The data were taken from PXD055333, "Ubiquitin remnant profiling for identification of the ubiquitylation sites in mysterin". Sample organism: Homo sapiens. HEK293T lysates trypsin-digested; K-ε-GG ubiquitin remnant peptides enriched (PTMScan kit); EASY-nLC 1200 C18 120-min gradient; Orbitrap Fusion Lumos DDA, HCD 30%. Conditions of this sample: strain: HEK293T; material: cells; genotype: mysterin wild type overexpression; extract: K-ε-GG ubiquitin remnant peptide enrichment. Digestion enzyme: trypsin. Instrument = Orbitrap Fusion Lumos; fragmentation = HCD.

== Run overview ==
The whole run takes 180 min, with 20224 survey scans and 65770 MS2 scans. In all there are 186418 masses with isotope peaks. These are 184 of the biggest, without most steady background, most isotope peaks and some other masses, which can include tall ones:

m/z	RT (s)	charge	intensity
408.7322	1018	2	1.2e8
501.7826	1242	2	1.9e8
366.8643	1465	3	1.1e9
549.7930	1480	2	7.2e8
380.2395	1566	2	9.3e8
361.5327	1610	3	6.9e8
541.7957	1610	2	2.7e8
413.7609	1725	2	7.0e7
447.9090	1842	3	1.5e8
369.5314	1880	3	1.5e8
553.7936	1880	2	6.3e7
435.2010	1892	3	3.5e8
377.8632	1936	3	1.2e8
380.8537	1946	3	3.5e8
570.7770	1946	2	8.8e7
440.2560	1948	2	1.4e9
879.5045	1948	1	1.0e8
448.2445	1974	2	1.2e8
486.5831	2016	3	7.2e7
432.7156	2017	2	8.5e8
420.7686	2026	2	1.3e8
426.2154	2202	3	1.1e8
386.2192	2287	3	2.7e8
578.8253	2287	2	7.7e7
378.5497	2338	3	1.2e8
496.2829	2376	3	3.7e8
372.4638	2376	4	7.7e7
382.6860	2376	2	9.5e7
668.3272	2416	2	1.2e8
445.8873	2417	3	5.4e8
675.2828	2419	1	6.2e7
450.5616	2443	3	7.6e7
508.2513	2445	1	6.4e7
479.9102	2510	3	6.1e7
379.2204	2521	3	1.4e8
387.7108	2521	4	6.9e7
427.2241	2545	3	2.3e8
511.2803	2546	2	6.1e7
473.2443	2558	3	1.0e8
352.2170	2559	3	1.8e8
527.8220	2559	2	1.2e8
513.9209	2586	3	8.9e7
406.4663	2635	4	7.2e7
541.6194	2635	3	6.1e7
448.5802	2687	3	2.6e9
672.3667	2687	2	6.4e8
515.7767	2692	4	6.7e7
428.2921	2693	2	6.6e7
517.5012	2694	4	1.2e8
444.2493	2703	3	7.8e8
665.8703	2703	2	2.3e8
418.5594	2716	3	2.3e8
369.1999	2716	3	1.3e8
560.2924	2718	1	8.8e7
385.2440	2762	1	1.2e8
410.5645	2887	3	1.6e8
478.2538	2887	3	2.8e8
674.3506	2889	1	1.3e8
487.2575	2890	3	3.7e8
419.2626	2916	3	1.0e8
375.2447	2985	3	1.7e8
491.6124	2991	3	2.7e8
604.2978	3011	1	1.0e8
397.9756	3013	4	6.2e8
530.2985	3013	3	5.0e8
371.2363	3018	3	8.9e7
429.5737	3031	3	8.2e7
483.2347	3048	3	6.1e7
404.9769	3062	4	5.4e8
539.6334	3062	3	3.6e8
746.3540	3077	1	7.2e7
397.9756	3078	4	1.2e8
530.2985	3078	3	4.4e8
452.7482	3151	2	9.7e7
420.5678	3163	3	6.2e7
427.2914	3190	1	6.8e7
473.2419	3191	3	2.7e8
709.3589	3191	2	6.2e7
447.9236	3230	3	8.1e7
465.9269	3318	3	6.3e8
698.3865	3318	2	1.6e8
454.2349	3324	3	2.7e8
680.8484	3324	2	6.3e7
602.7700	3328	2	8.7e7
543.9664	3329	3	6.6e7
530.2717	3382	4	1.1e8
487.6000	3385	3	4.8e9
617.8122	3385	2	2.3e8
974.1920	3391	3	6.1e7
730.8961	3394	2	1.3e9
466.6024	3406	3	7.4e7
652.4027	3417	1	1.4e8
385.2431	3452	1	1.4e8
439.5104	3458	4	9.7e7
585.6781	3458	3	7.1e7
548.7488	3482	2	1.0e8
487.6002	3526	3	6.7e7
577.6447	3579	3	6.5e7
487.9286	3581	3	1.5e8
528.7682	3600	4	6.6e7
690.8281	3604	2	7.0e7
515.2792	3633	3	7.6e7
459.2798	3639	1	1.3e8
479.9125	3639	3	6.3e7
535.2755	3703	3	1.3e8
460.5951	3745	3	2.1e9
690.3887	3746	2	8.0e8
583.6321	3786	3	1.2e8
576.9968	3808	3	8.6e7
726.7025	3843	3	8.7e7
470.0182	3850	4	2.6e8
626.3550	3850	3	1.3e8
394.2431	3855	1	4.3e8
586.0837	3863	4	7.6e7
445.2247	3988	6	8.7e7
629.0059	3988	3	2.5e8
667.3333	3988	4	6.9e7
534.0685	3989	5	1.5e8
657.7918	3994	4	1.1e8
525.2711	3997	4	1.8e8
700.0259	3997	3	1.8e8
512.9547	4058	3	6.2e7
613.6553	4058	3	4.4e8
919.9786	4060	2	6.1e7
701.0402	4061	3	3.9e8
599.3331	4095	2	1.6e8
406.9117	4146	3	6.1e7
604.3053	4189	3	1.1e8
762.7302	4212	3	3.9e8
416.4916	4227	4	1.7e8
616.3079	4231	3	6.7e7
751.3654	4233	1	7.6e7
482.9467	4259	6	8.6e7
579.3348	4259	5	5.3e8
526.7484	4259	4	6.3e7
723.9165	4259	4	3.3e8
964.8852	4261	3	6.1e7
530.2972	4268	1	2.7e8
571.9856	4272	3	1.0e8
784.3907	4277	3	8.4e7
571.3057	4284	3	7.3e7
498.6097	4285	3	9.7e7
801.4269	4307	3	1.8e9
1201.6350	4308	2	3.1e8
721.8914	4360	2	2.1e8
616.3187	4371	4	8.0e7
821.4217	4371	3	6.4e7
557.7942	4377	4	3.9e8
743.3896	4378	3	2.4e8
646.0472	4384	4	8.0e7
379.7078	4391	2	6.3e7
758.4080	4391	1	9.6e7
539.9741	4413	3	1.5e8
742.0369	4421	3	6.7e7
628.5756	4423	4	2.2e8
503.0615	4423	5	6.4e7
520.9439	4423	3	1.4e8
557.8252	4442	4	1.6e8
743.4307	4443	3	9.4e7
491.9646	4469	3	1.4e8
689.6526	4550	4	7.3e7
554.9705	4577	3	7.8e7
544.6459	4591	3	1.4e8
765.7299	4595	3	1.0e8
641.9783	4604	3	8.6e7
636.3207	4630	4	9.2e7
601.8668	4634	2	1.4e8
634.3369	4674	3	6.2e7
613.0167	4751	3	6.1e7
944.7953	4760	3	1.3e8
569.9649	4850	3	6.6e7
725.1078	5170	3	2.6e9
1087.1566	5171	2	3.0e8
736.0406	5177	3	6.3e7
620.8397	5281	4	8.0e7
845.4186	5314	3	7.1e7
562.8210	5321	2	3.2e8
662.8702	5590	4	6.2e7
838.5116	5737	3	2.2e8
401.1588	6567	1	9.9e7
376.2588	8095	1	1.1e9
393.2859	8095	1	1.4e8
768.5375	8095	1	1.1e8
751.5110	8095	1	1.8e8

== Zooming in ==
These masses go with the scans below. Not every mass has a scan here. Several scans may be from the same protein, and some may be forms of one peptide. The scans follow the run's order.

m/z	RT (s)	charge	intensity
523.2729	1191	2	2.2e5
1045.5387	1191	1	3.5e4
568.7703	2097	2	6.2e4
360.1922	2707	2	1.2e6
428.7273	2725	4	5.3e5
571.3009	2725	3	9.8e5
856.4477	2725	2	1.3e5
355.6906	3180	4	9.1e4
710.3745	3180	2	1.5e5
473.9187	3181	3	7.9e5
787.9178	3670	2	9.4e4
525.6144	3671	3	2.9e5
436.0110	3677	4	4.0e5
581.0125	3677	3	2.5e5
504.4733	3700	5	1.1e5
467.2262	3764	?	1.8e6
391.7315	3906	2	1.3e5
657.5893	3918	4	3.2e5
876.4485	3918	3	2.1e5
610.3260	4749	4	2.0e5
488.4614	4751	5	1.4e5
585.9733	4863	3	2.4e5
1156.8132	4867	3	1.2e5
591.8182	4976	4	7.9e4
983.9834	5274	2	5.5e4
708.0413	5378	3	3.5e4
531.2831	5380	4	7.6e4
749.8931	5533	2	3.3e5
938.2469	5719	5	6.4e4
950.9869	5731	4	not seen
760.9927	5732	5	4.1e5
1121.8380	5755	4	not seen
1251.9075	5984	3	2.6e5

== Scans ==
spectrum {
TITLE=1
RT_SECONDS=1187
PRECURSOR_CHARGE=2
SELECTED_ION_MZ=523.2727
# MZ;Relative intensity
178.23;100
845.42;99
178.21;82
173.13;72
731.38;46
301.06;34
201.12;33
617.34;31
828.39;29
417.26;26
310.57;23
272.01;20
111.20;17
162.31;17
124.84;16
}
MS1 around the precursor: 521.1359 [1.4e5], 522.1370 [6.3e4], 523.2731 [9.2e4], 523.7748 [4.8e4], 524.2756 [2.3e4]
Peptide call: SINNAEK(+114.04)R
Confidence: 0.99
Next best: nothing close
Fragment annotation: 417.26 is y2, 617.34 is y4, 731.38 is y5, 845.42 is y6, 201.12 is b2, 828.39 is y6-NH3, 173.13 is a2

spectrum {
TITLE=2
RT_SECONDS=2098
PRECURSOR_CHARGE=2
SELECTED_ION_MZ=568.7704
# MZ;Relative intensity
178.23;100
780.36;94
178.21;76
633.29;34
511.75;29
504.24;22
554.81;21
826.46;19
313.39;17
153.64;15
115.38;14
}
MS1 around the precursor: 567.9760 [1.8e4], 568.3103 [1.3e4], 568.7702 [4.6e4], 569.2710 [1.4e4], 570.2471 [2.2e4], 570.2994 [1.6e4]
Peptide call: NK(+114.04)FEEAER
Confidence: 0.90
Next best: nothing close
Fragment annotation: 504.24 is y4, 780.36 is y6, 511.75 is y7^2, 633.29 is b4

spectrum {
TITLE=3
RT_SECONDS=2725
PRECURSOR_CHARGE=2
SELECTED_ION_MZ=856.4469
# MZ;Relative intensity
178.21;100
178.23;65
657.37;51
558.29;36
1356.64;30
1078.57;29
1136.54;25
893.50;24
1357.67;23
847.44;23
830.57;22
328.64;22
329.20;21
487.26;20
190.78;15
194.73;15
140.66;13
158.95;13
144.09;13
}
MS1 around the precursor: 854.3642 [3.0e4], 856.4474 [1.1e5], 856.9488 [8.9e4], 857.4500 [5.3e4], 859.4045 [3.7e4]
Peptide call: K(+114.04)LDYGQHVVAGTPGR
Confidence: 0.99
Next best: nothing close
Fragment annotation: 329.20 is y3, 487.26 is y5, 558.29 is y6, 657.37 is y7, 893.50 is y9, 1078.57 is y11, 1356.64 is y13, 847.44 is precursor-H2O^2

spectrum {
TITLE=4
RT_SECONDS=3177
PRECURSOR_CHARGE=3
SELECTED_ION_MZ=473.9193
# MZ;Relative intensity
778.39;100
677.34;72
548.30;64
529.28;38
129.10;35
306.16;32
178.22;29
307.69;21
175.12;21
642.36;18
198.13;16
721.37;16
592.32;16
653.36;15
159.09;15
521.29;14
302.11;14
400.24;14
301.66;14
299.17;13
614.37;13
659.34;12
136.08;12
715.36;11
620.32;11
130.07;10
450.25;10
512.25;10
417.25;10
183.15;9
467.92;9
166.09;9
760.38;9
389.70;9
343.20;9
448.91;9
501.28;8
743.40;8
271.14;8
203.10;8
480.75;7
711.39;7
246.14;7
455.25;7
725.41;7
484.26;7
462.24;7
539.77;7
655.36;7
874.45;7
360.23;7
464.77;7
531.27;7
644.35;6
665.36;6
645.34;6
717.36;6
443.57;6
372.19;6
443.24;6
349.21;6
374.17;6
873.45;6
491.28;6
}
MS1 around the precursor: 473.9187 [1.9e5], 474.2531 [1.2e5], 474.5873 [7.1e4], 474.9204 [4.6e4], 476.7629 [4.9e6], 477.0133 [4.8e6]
Peptide call: KVDWLTEK(+114.04)MR
Confidence: 0.99
Next best: nothing close
Fragment annotation: 175.12 is y1, 306.16 is y2, 548.30 is y3, 677.34 is y4, 778.39 is y5, 389.70 is y5^2, 343.20 is b3, 529.28 is b4, 642.36 is b5, 531.27 is y3-NH3, 659.34 is y4-H2O, 760.38 is y5-H2O, 874.45 is y6-NH3, 512.25 is b4-NH3, 501.28 is a4, 614.37 is a5, 467.92 is precursor-H2O^3, 302.11 is internal DW, 159.09 is imm(W)

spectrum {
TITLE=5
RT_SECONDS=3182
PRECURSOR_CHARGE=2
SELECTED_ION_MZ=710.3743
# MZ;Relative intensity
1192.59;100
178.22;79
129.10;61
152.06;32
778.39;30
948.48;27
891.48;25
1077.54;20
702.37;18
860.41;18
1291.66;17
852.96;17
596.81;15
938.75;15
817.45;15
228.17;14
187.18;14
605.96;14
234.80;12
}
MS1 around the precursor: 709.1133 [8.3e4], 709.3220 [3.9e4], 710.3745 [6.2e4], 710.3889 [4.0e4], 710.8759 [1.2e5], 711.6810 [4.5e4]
Peptide call: KVDWLTEK(+114.04)MR
Confidence: 0.99
Next best: nothing close
Fragment annotation: 778.39 is y5, 891.48 is y6, 1077.54 is y7, 1192.59 is y8, 1291.66 is y9, 228.17 is b2

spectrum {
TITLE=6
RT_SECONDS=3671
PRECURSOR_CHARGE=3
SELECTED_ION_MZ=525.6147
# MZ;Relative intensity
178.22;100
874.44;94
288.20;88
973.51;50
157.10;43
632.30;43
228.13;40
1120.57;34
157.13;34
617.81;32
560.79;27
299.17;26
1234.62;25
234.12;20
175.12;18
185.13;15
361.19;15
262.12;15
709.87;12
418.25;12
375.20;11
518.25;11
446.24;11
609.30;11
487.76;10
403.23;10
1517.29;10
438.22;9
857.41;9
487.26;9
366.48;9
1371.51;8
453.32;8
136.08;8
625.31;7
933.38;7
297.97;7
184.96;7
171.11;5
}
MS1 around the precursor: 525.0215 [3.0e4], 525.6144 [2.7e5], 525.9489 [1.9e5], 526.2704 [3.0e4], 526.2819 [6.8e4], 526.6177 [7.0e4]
Peptide call: GVAINFVK(+114.04)NDDIR
Confidence: 0.99
Next best: nothing close
Fragment annotation: 175.12 is y1, 288.20 is y2, 403.23 is y3, 518.25 is y4, 632.30 is y5, 874.44 is y6, 973.51 is y7, 487.26 is y7^2, 1120.57 is y8, 560.79 is y8^2, 1234.62 is y9, 617.81 is y9^2, 709.87 is y11^2, 157.10 is b2, 228.13 is b3, 857.41 is y6-NH3, 609.30 is y9-NH3^2, 157.13 is internal AI-CO, 171.11 is internal VA, 185.13 is internal AI, 234.12 is internal NF-CO, 262.12 is internal NF, 299.17 is internal AIN, 361.19 is internal NFV, 375.20 is internal INF, 446.24 is internal AINF, 487.76 is y7^2 M+1

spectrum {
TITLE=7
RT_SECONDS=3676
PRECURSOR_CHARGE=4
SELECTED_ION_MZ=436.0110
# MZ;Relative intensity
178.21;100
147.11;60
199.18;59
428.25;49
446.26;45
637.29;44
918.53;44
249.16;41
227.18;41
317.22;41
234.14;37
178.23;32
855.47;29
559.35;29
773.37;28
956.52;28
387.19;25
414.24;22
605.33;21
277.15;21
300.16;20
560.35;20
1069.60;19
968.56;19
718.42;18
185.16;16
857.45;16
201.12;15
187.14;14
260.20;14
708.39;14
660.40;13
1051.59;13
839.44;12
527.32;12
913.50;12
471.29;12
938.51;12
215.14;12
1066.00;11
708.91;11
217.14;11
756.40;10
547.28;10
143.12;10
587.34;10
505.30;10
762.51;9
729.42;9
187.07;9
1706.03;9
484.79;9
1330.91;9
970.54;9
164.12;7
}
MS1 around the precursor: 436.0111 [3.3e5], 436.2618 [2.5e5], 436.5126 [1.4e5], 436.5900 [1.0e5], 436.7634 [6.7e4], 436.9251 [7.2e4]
Peptide call: ILVK(+114.04)RDELTLEGIK
Confidence: 0.99
Next best: nothing close
Fragment annotation: 147.11 is y1, 260.20 is y2, 317.22 is y3, 446.26 is y4, 559.35 is y5, 660.40 is y6, 587.34 is y10^2, 708.39 is y11^2, 227.18 is b2, 968.56 is b7, 484.79 is b7^2, 428.25 is y4-H2O, 199.18 is a2, 300.16 is internal LEG

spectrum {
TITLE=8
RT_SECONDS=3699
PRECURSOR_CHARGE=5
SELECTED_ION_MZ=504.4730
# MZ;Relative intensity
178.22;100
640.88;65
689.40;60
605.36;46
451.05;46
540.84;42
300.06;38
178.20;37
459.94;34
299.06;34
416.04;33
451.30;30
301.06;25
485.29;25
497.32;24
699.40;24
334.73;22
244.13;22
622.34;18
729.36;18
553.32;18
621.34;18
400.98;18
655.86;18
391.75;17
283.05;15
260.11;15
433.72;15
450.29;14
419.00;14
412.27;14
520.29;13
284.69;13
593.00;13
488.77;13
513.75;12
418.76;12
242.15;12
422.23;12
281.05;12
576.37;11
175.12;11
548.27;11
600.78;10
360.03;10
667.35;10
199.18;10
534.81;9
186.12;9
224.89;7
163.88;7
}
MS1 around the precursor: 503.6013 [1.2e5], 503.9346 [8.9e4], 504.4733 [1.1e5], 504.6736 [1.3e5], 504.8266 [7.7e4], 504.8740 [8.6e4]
Peptide call: VC(+57.02)FAQHTPSLPAESPRPLK(+114.04)LR
Confidence: 0.90
Next best: nothing close
Fragment annotation: 175.12 is y1, 497.32 is y7^2, 540.84 is y8^2, 605.36 is y9^2, 640.88 is y10^2, 689.40 is y11^2, 459.94 is y11^3, 260.11 is b2

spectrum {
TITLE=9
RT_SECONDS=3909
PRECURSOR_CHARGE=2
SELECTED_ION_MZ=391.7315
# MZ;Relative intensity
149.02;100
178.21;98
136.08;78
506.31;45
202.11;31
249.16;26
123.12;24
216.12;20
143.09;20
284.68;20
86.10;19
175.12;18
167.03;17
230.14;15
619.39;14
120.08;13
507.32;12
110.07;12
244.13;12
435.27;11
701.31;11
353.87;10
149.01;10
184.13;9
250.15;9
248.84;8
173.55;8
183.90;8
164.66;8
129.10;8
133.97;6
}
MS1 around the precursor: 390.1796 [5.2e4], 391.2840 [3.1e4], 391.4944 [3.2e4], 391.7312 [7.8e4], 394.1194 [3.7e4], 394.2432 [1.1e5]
Peptide call: none found

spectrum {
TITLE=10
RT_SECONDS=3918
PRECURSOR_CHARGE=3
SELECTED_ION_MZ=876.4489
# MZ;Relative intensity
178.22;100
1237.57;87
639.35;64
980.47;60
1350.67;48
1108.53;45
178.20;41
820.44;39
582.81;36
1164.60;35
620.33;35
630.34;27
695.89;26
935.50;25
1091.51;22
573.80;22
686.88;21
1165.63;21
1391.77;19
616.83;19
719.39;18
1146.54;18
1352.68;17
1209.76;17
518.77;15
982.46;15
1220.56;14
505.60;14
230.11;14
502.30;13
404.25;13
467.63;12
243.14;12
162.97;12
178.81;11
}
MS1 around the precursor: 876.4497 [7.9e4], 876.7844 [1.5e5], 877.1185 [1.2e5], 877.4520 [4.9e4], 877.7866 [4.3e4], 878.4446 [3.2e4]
Peptide call: ALHK(+114.04)ELETQLLEQC(+57.02)TVDTSVAK
Confidence: 0.99
Next best: nothing close
Fragment annotation: 404.25 is y4, 620.33 is y6, 719.39 is y7, 820.44 is y8, 980.47 is y9, 1108.53 is y10, 1237.57 is y11, 1350.67 is y12, 935.50 is b7, 518.77 is b8^2, 1164.60 is b9, 582.81 is b9^2, 639.35 is b10^2, 695.89 is b11^2, 1091.51 is y10-NH3, 1220.56 is y11-NH3, 573.80 is b9-H2O^2, 630.34 is b10-H2O^2, 686.88 is b11-H2O^2, 230.11 is internal TQ, 243.14 is internal EL

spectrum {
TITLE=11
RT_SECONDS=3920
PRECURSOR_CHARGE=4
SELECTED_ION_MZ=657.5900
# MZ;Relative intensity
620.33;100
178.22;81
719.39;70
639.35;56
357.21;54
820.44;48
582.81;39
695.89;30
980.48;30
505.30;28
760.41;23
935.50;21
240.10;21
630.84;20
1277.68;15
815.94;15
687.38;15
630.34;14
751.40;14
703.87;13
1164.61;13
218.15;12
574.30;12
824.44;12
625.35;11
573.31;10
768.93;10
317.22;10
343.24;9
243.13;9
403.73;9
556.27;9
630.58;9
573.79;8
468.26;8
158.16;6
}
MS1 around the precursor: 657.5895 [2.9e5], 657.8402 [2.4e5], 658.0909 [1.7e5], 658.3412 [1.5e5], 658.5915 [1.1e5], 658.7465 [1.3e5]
The same neutral mass as scan 10, at another charge and at about the same time. Shared peaks include scan 10's b9, b9^2, b10^2, b11^2, y6, y7, y8 and y9.
Peptide call: ALHK(+114.04)ELETQLLEQC(+57.02)TVDTSVAK
Confidence: 0.99
Next best: nothing close
Fragment annotation: 218.15 is y2, 317.22 is y3, 505.30 is y5, 620.33 is y6, 719.39 is y7, 820.44 is y8, 980.48 is y9, 403.73 is b6^2, 935.50 is b7, 468.26 is b7^2, 1164.61 is b9, 582.81 is b9^2, 1277.68 is b10, 639.35 is b10^2, 695.89 is b11^2, 760.41 is b12^2, 824.44 is b13^2, 573.79 is b9-H2O^2, 574.30 is b9-NH3^2, 630.34 is b10-H2O^2, 630.84 is b10-NH3^2, 687.38 is b11-NH3^2, 751.40 is b12-H2O^2, 815.94 is b13-NH3^2, 243.13 is internal EL

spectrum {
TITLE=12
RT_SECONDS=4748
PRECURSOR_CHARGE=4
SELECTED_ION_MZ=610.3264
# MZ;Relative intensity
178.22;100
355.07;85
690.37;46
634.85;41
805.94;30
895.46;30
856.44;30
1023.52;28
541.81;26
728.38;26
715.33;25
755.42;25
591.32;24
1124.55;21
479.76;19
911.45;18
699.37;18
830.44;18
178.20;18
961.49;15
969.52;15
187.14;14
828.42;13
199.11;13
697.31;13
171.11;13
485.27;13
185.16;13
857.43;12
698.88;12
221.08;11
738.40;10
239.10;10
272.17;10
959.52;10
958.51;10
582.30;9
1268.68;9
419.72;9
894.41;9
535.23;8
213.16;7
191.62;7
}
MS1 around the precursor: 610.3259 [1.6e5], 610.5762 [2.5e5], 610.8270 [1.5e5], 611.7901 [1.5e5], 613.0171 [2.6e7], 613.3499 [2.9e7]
Peptide call: EKDNIDITLQWLIQHSK(+114.04)SR
Confidence: 0.99
Next best: nothing close
Fragment annotation: 591.32 is y4, 728.38 is y5, 856.44 is y6, 969.52 is y7, 485.27 is y7^2, 541.81 is y8^2, 1268.68 is y9, 634.85 is y9^2, 698.88 is y10^2, 755.42 is y11^2, 805.94 is y12^2, 715.33 is b6, 828.42 is b7, 419.72 is y6-H2O^2, 690.37 is y10-NH3^2, 582.30 is b5-H2O, 697.31 is b6-H2O, 911.45 is b8-H2O

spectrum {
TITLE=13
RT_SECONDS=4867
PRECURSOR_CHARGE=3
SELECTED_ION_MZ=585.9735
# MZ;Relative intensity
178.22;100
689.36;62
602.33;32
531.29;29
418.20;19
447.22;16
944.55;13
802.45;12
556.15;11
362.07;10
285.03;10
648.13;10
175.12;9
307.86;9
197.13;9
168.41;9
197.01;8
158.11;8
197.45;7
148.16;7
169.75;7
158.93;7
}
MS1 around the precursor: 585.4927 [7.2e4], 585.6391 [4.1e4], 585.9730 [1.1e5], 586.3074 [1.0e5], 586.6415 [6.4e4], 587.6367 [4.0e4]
Peptide call: (-17.03)-QLIEK(+114.04)MNLSAIQDR
Confidence: 0.90
Next best: nothing close
Fragment annotation: 175.12 is y1, 418.20 is y3, 531.29 is y4, 602.33 is y5, 689.36 is y6, 802.45 is y7, 197.13 is a2

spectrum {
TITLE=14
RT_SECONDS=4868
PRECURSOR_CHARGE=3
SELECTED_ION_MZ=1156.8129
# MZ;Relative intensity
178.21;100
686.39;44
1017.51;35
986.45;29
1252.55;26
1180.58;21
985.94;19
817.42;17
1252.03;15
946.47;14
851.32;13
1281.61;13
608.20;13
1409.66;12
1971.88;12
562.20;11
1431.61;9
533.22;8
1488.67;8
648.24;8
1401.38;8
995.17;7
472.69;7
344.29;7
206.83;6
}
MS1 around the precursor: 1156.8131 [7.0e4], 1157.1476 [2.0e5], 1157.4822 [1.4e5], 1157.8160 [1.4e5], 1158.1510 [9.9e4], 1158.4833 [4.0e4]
Peptide call: GC(+57.02)QDFGWDPC(+57.02)FQPDGYEQTYAEMPK(+114.04)AEK
Confidence: 0.90
Next best: nothing close
Fragment annotation: 686.39 is y5, 817.42 is y6, 946.47 is y7, 1017.51 is y8, 1180.58 is y9, 1281.61 is y10, 1409.66 is y11, 985.94 is y16^2, 1252.03 is y20^2, 608.20 is b5, 851.32 is b7, 533.22 is internal PC(+57.02)FQ, 986.45 is y16^2 M+1

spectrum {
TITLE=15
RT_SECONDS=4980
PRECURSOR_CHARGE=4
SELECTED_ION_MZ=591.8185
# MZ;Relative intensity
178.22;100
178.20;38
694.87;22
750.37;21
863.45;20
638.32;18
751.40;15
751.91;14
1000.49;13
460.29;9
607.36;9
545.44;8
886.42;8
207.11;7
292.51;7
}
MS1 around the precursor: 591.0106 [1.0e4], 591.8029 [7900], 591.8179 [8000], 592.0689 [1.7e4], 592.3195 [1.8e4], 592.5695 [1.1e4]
Peptide call: YKETDLLILFKDDYFAK(+114.04)K
Confidence: 0.85
Next best: another sequence or form, 0.15
Fragment annotation: 460.29 is y3, 607.36 is y4, 1000.49 is y7, 638.32 is y9^2, 694.87 is y10^2, 751.40 is y11^2, 750.37 is b6, 863.45 is b7

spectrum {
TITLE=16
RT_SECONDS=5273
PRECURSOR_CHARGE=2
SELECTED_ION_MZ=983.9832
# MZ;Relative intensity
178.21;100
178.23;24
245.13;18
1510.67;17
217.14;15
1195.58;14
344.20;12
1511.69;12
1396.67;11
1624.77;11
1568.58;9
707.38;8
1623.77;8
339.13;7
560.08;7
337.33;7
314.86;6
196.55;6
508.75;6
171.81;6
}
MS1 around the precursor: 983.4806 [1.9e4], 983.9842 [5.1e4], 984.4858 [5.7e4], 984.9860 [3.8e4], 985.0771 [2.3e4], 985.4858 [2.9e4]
Peptide call: MLVLDEADEMLNK(+114.04)GFK
Confidence: 0.85
Next best: another sequence or form, 0.15
Fragment annotation: 707.38 is y5, 1195.58 is y9, 1510.67 is y12, 1623.77 is y13, 245.13 is b2, 344.20 is b3, 217.14 is a2, 1624.77 is y13 M+1

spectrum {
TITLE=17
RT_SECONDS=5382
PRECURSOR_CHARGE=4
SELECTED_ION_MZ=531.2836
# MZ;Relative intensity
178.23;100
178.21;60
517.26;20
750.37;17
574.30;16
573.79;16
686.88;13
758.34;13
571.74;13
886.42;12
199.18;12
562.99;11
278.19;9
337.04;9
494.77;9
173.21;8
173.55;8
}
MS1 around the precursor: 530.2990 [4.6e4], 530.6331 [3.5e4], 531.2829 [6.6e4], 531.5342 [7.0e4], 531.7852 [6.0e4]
Relative to scan 15, the neutral mass is about 242.14 Da lighter. Recurring here: that scan's b6. Shifted by that mass, divided by the ion's charge: that scan's y7 to 758.34 (y6 here), y9^2 to 517.26 (y8^2 here), y10^2 to 573.79 (y9^2 here).
Peptide call: YKETDLLILFKDDYFAK
Confidence: 0.90
Next best: nothing close
Fragment annotation: 758.34 is y6, 886.42 is y7, 517.26 is y8^2, 573.79 is y9^2, 686.88 is y11^2, 750.37 is b6

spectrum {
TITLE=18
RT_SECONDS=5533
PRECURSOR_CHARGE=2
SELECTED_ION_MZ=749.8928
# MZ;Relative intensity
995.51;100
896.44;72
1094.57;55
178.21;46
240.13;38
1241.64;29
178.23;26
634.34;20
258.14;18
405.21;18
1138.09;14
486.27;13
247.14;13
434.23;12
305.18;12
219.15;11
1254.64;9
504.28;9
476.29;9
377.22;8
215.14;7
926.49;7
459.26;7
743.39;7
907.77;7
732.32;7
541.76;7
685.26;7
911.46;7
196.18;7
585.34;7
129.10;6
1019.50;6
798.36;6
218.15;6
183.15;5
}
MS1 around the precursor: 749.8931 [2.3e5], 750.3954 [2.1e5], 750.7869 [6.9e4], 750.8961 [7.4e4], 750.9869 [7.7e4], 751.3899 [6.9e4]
Peptide call: GSIFVVFDSIESAK
Confidence: 0.99
Next best: nothing close
Fragment annotation: 218.15 is y2, 305.18 is y3, 434.23 is y4, 634.34 is y6, 896.44 is y8, 995.51 is y9, 1094.57 is y10, 1241.64 is y11, 258.14 is b3, 405.21 is b4, 504.28 is b5, 129.10 is y1-H2O, 240.13 is b3-H2O, 486.27 is b5-H2O, 585.34 is b6-H2O, 377.22 is a4, 476.29 is a5, 219.15 is internal FV-CO, 247.14 is internal FV

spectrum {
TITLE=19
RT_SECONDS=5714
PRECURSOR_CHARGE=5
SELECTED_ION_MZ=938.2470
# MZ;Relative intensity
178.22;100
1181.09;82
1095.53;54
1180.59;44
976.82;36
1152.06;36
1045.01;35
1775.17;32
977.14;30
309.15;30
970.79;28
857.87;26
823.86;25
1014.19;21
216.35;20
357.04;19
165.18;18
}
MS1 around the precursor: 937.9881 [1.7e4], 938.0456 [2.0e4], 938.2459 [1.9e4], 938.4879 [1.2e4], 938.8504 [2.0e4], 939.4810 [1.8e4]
Peptide call: LC(+57.02)SEMEELAEHGIFLPPNMQGLTDDQIEELK(+114.04)LKDEWGEK isolated at M+1
Confidence: 0.20
Next best: LC(+57.02)SEMEELAEHGIFLPPNMQGLTDDQIEELKLKDEWGEK(+114.04) isolated at M+1, 0.20; LC(+57.02)SEMEELAEHGIFLPPNMQGLTDDQIEELKLK(+114.04)DEWGEK isolated at M+1, 0.20; another sequence or form, 0.40
Fragment annotation, assuming the first: 1045.01 is y16^2, 1095.53 is y17^2, 1152.06 is y18^2, 1180.59 is y19^2, 823.86 is b14^2, 309.15 is internal PPN, 1181.09 is y19^2 M+1

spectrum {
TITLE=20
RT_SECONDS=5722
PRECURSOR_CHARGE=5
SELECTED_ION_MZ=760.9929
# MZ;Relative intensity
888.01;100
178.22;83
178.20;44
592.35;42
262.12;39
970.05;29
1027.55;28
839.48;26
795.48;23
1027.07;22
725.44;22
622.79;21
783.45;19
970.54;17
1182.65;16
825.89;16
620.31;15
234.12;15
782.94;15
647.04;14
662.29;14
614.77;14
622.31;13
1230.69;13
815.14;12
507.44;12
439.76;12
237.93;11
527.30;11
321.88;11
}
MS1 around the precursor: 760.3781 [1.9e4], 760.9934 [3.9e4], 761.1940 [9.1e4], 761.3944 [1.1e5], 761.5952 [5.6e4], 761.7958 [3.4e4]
Peptide call: FNIDGNNERPSPPPNVDYPLDGEK(+114.04)ILHILGSIR
Confidence: 0.90
Next best: nothing close
Fragment annotation: 795.48 is y7, 725.44 is y12^2, 782.94 is y13^2, 839.48 is y14^2, 888.01 is y15^2, 592.35 is y15^3, 1027.07 is y17^2, 262.12 is b2, 622.79 is b11^2, 234.12 is a2, 783.45 is y13^2 M+1

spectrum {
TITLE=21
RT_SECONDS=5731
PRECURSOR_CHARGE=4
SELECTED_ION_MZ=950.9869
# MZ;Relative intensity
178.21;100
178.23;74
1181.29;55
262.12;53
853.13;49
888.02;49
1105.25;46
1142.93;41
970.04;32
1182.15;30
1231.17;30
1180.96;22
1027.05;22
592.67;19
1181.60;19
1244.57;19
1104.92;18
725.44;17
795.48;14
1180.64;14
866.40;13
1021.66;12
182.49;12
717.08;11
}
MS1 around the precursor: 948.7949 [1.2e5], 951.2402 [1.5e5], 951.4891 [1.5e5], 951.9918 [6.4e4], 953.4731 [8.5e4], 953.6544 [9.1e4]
The same neutral mass as scan 20, at another charge and at about the same time. Shared peaks include that scan's b2, y7, y12^2, y15^2 and y17^2.
Peptide call: FNIDGNNERPSPPPNVDYPLDGEK(+114.04)ILHILGSIR
Confidence: 0.90
Next best: nothing close
Fragment annotation: 795.48 is y7, 1021.66 is y9, 725.44 is y12^2, 888.02 is y15^2, 1027.05 is y17^2, 1182.15 is y20^2, 853.13 is y22^3, 262.12 is b2, 1244.57 is b11, 1142.93 is b30^3, 866.40 is b16-NH3^2

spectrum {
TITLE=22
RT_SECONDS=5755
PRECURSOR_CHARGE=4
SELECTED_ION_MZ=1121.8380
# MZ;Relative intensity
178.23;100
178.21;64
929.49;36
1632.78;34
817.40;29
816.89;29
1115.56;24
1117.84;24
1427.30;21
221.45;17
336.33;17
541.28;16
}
Peptide call: K(+114.04)LEEVVQILGDKFPC(+57.02)TLVAQKIDLPEYQGEPDEISIQK
Confidence: 0.35
Next best: KLEEVVQILGDK(+114.04)FPC(+57.02)TLVAQKIDLPEYQGEPDEISIQK, 0.15; KLEEVVQILGDKFPC(+57.02)TLVAQK(+114.04)IDLPEYQGEPDEISIQK, 0.10; another sequence or form, 0.40
Fragment annotation, assuming the first: 929.49 is y8, 1115.56 is y10, 1632.78 is y14, 816.89 is y14^2

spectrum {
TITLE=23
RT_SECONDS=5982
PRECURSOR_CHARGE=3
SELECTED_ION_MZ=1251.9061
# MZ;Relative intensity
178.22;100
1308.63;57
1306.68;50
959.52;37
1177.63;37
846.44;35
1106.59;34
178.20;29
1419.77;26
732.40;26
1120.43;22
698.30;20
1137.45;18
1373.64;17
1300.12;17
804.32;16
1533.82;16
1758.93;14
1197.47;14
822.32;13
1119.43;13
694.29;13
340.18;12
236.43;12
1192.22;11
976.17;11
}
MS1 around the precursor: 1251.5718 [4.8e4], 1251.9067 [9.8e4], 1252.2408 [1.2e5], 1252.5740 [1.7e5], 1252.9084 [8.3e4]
Peptide call: unidentified

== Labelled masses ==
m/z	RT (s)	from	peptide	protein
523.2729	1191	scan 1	SINNAEK(+114.04)R	RPS15A
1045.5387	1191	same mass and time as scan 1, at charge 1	SINNAEK(+114.04)R	RPS15A
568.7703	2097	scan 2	NK(+114.04)FEEAER	PRKCSH
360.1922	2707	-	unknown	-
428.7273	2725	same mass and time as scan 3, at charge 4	K(+114.04)LDYGQHVVAGTPGR	EIF4A3
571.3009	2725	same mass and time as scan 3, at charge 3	K(+114.04)LDYGQHVVAGTPGR	EIF4A3
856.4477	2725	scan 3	K(+114.04)LDYGQHVVAGTPGR	EIF4A3
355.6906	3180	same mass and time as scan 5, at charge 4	KVDWLTEK(+114.04)MR	EIF4A3
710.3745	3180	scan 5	KVDWLTEK(+114.04)MR	EIF4A3
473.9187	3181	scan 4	KVDWLTEK(+114.04)MR	EIF4A3
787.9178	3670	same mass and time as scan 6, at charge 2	GVAINFVK(+114.04)NDDIR	EIF4A3
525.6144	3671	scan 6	GVAINFVK(+114.04)NDDIR	EIF4A3
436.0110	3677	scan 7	ILVK(+114.04)RDELTLEGIK	EIF4A3
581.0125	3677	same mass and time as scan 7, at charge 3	ILVK(+114.04)RDELTLEGIK	EIF4A3
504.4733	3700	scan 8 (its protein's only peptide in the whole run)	VC(+57.02)FAQHTPSLPAESPRPLK(+114.04)LR	CLCN3 (rests on one peptide)
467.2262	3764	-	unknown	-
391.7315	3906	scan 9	unknown	-
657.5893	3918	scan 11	ALHK(+114.04)ELETQLLEQC(+57.02)TVDTSVAK	ACTR10
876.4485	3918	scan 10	ALHK(+114.04)ELETQLLEQC(+57.02)TVDTSVAK	ACTR10
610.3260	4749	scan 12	EKDNIDITLQWLIQHSK(+114.04)SR	ARL8B (or a close relative)
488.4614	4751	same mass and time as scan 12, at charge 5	EKDNIDITLQWLIQHSK(+114.04)SR	ARL8B (or a close relative)
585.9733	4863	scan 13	(-17.03)-QLIEK(+114.04)MNLSAIQDR	ARL8B
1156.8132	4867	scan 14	GC(+57.02)QDFGWDPC(+57.02)FQPDGYEQTYAEMPK(+114.04)AEK	ITPA
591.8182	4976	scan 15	YKETDLLILFKDDYFAK(+114.04)K	SSB
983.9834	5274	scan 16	MLVLDEADEMLNK(+114.04)GFK	EIF4A3
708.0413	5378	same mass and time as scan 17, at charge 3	YKETDLLILFKDDYFAK	SSB
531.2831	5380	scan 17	YKETDLLILFKDDYFAK	SSB
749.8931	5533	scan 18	GSIFVVFDSIESAK	SSB
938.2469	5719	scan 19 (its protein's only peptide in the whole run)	LC(+57.02)SEMEELAEHGIFLPPNMQGLTDDQIEELK(+114.04)LKDEWGEK isolated at M+1 (only a guess)	CFAP298, if the peptide is right (rests on one peptide)
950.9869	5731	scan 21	FNIDGNNERPSPPPNVDYPLDGEK(+114.04)ILHILGSIR	ACTR10
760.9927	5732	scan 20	FNIDGNNERPSPPPNVDYPLDGEK(+114.04)ILHILGSIR	ACTR10
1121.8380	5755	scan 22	K(+114.04)LEEVVQILGDKFPC(+57.02)TLVAQKIDLPEYQGEPDEISIQK (only a guess)	ITPA, if the peptide is right
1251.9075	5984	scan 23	unknown	-

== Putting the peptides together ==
- Scans 3, 4, 5, 6, 7 and 16: 5 peptides of Eukaryotic initiation factor 4A-III (EIF4A3, P38919). These scans cover residues 152-166, 183-198, 239-252, 289-298 and 375-387 of its 411 residues.
- Scans 10, 11, 20 and 21: 2 peptides of Actin-related protein 10 (ACTR10, Q9NZ32). These scans cover residues 170-191 and 231-263 of its 417 residues.
- Scans 12 and 13: 2 peptides of ADP-ribosylation factor-like protein 8B (ARL8B, Q9NVJ2). These scans cover residues 142-155 and 166-184 of its 186 residues. 1 of the peptides could also come from a close relative.
- Scans 15, 17 and 18: 3 peptides of Lupus La protein (SSB, P05455). These scans cover residues 152-165 and 175-192 of its 408 residues.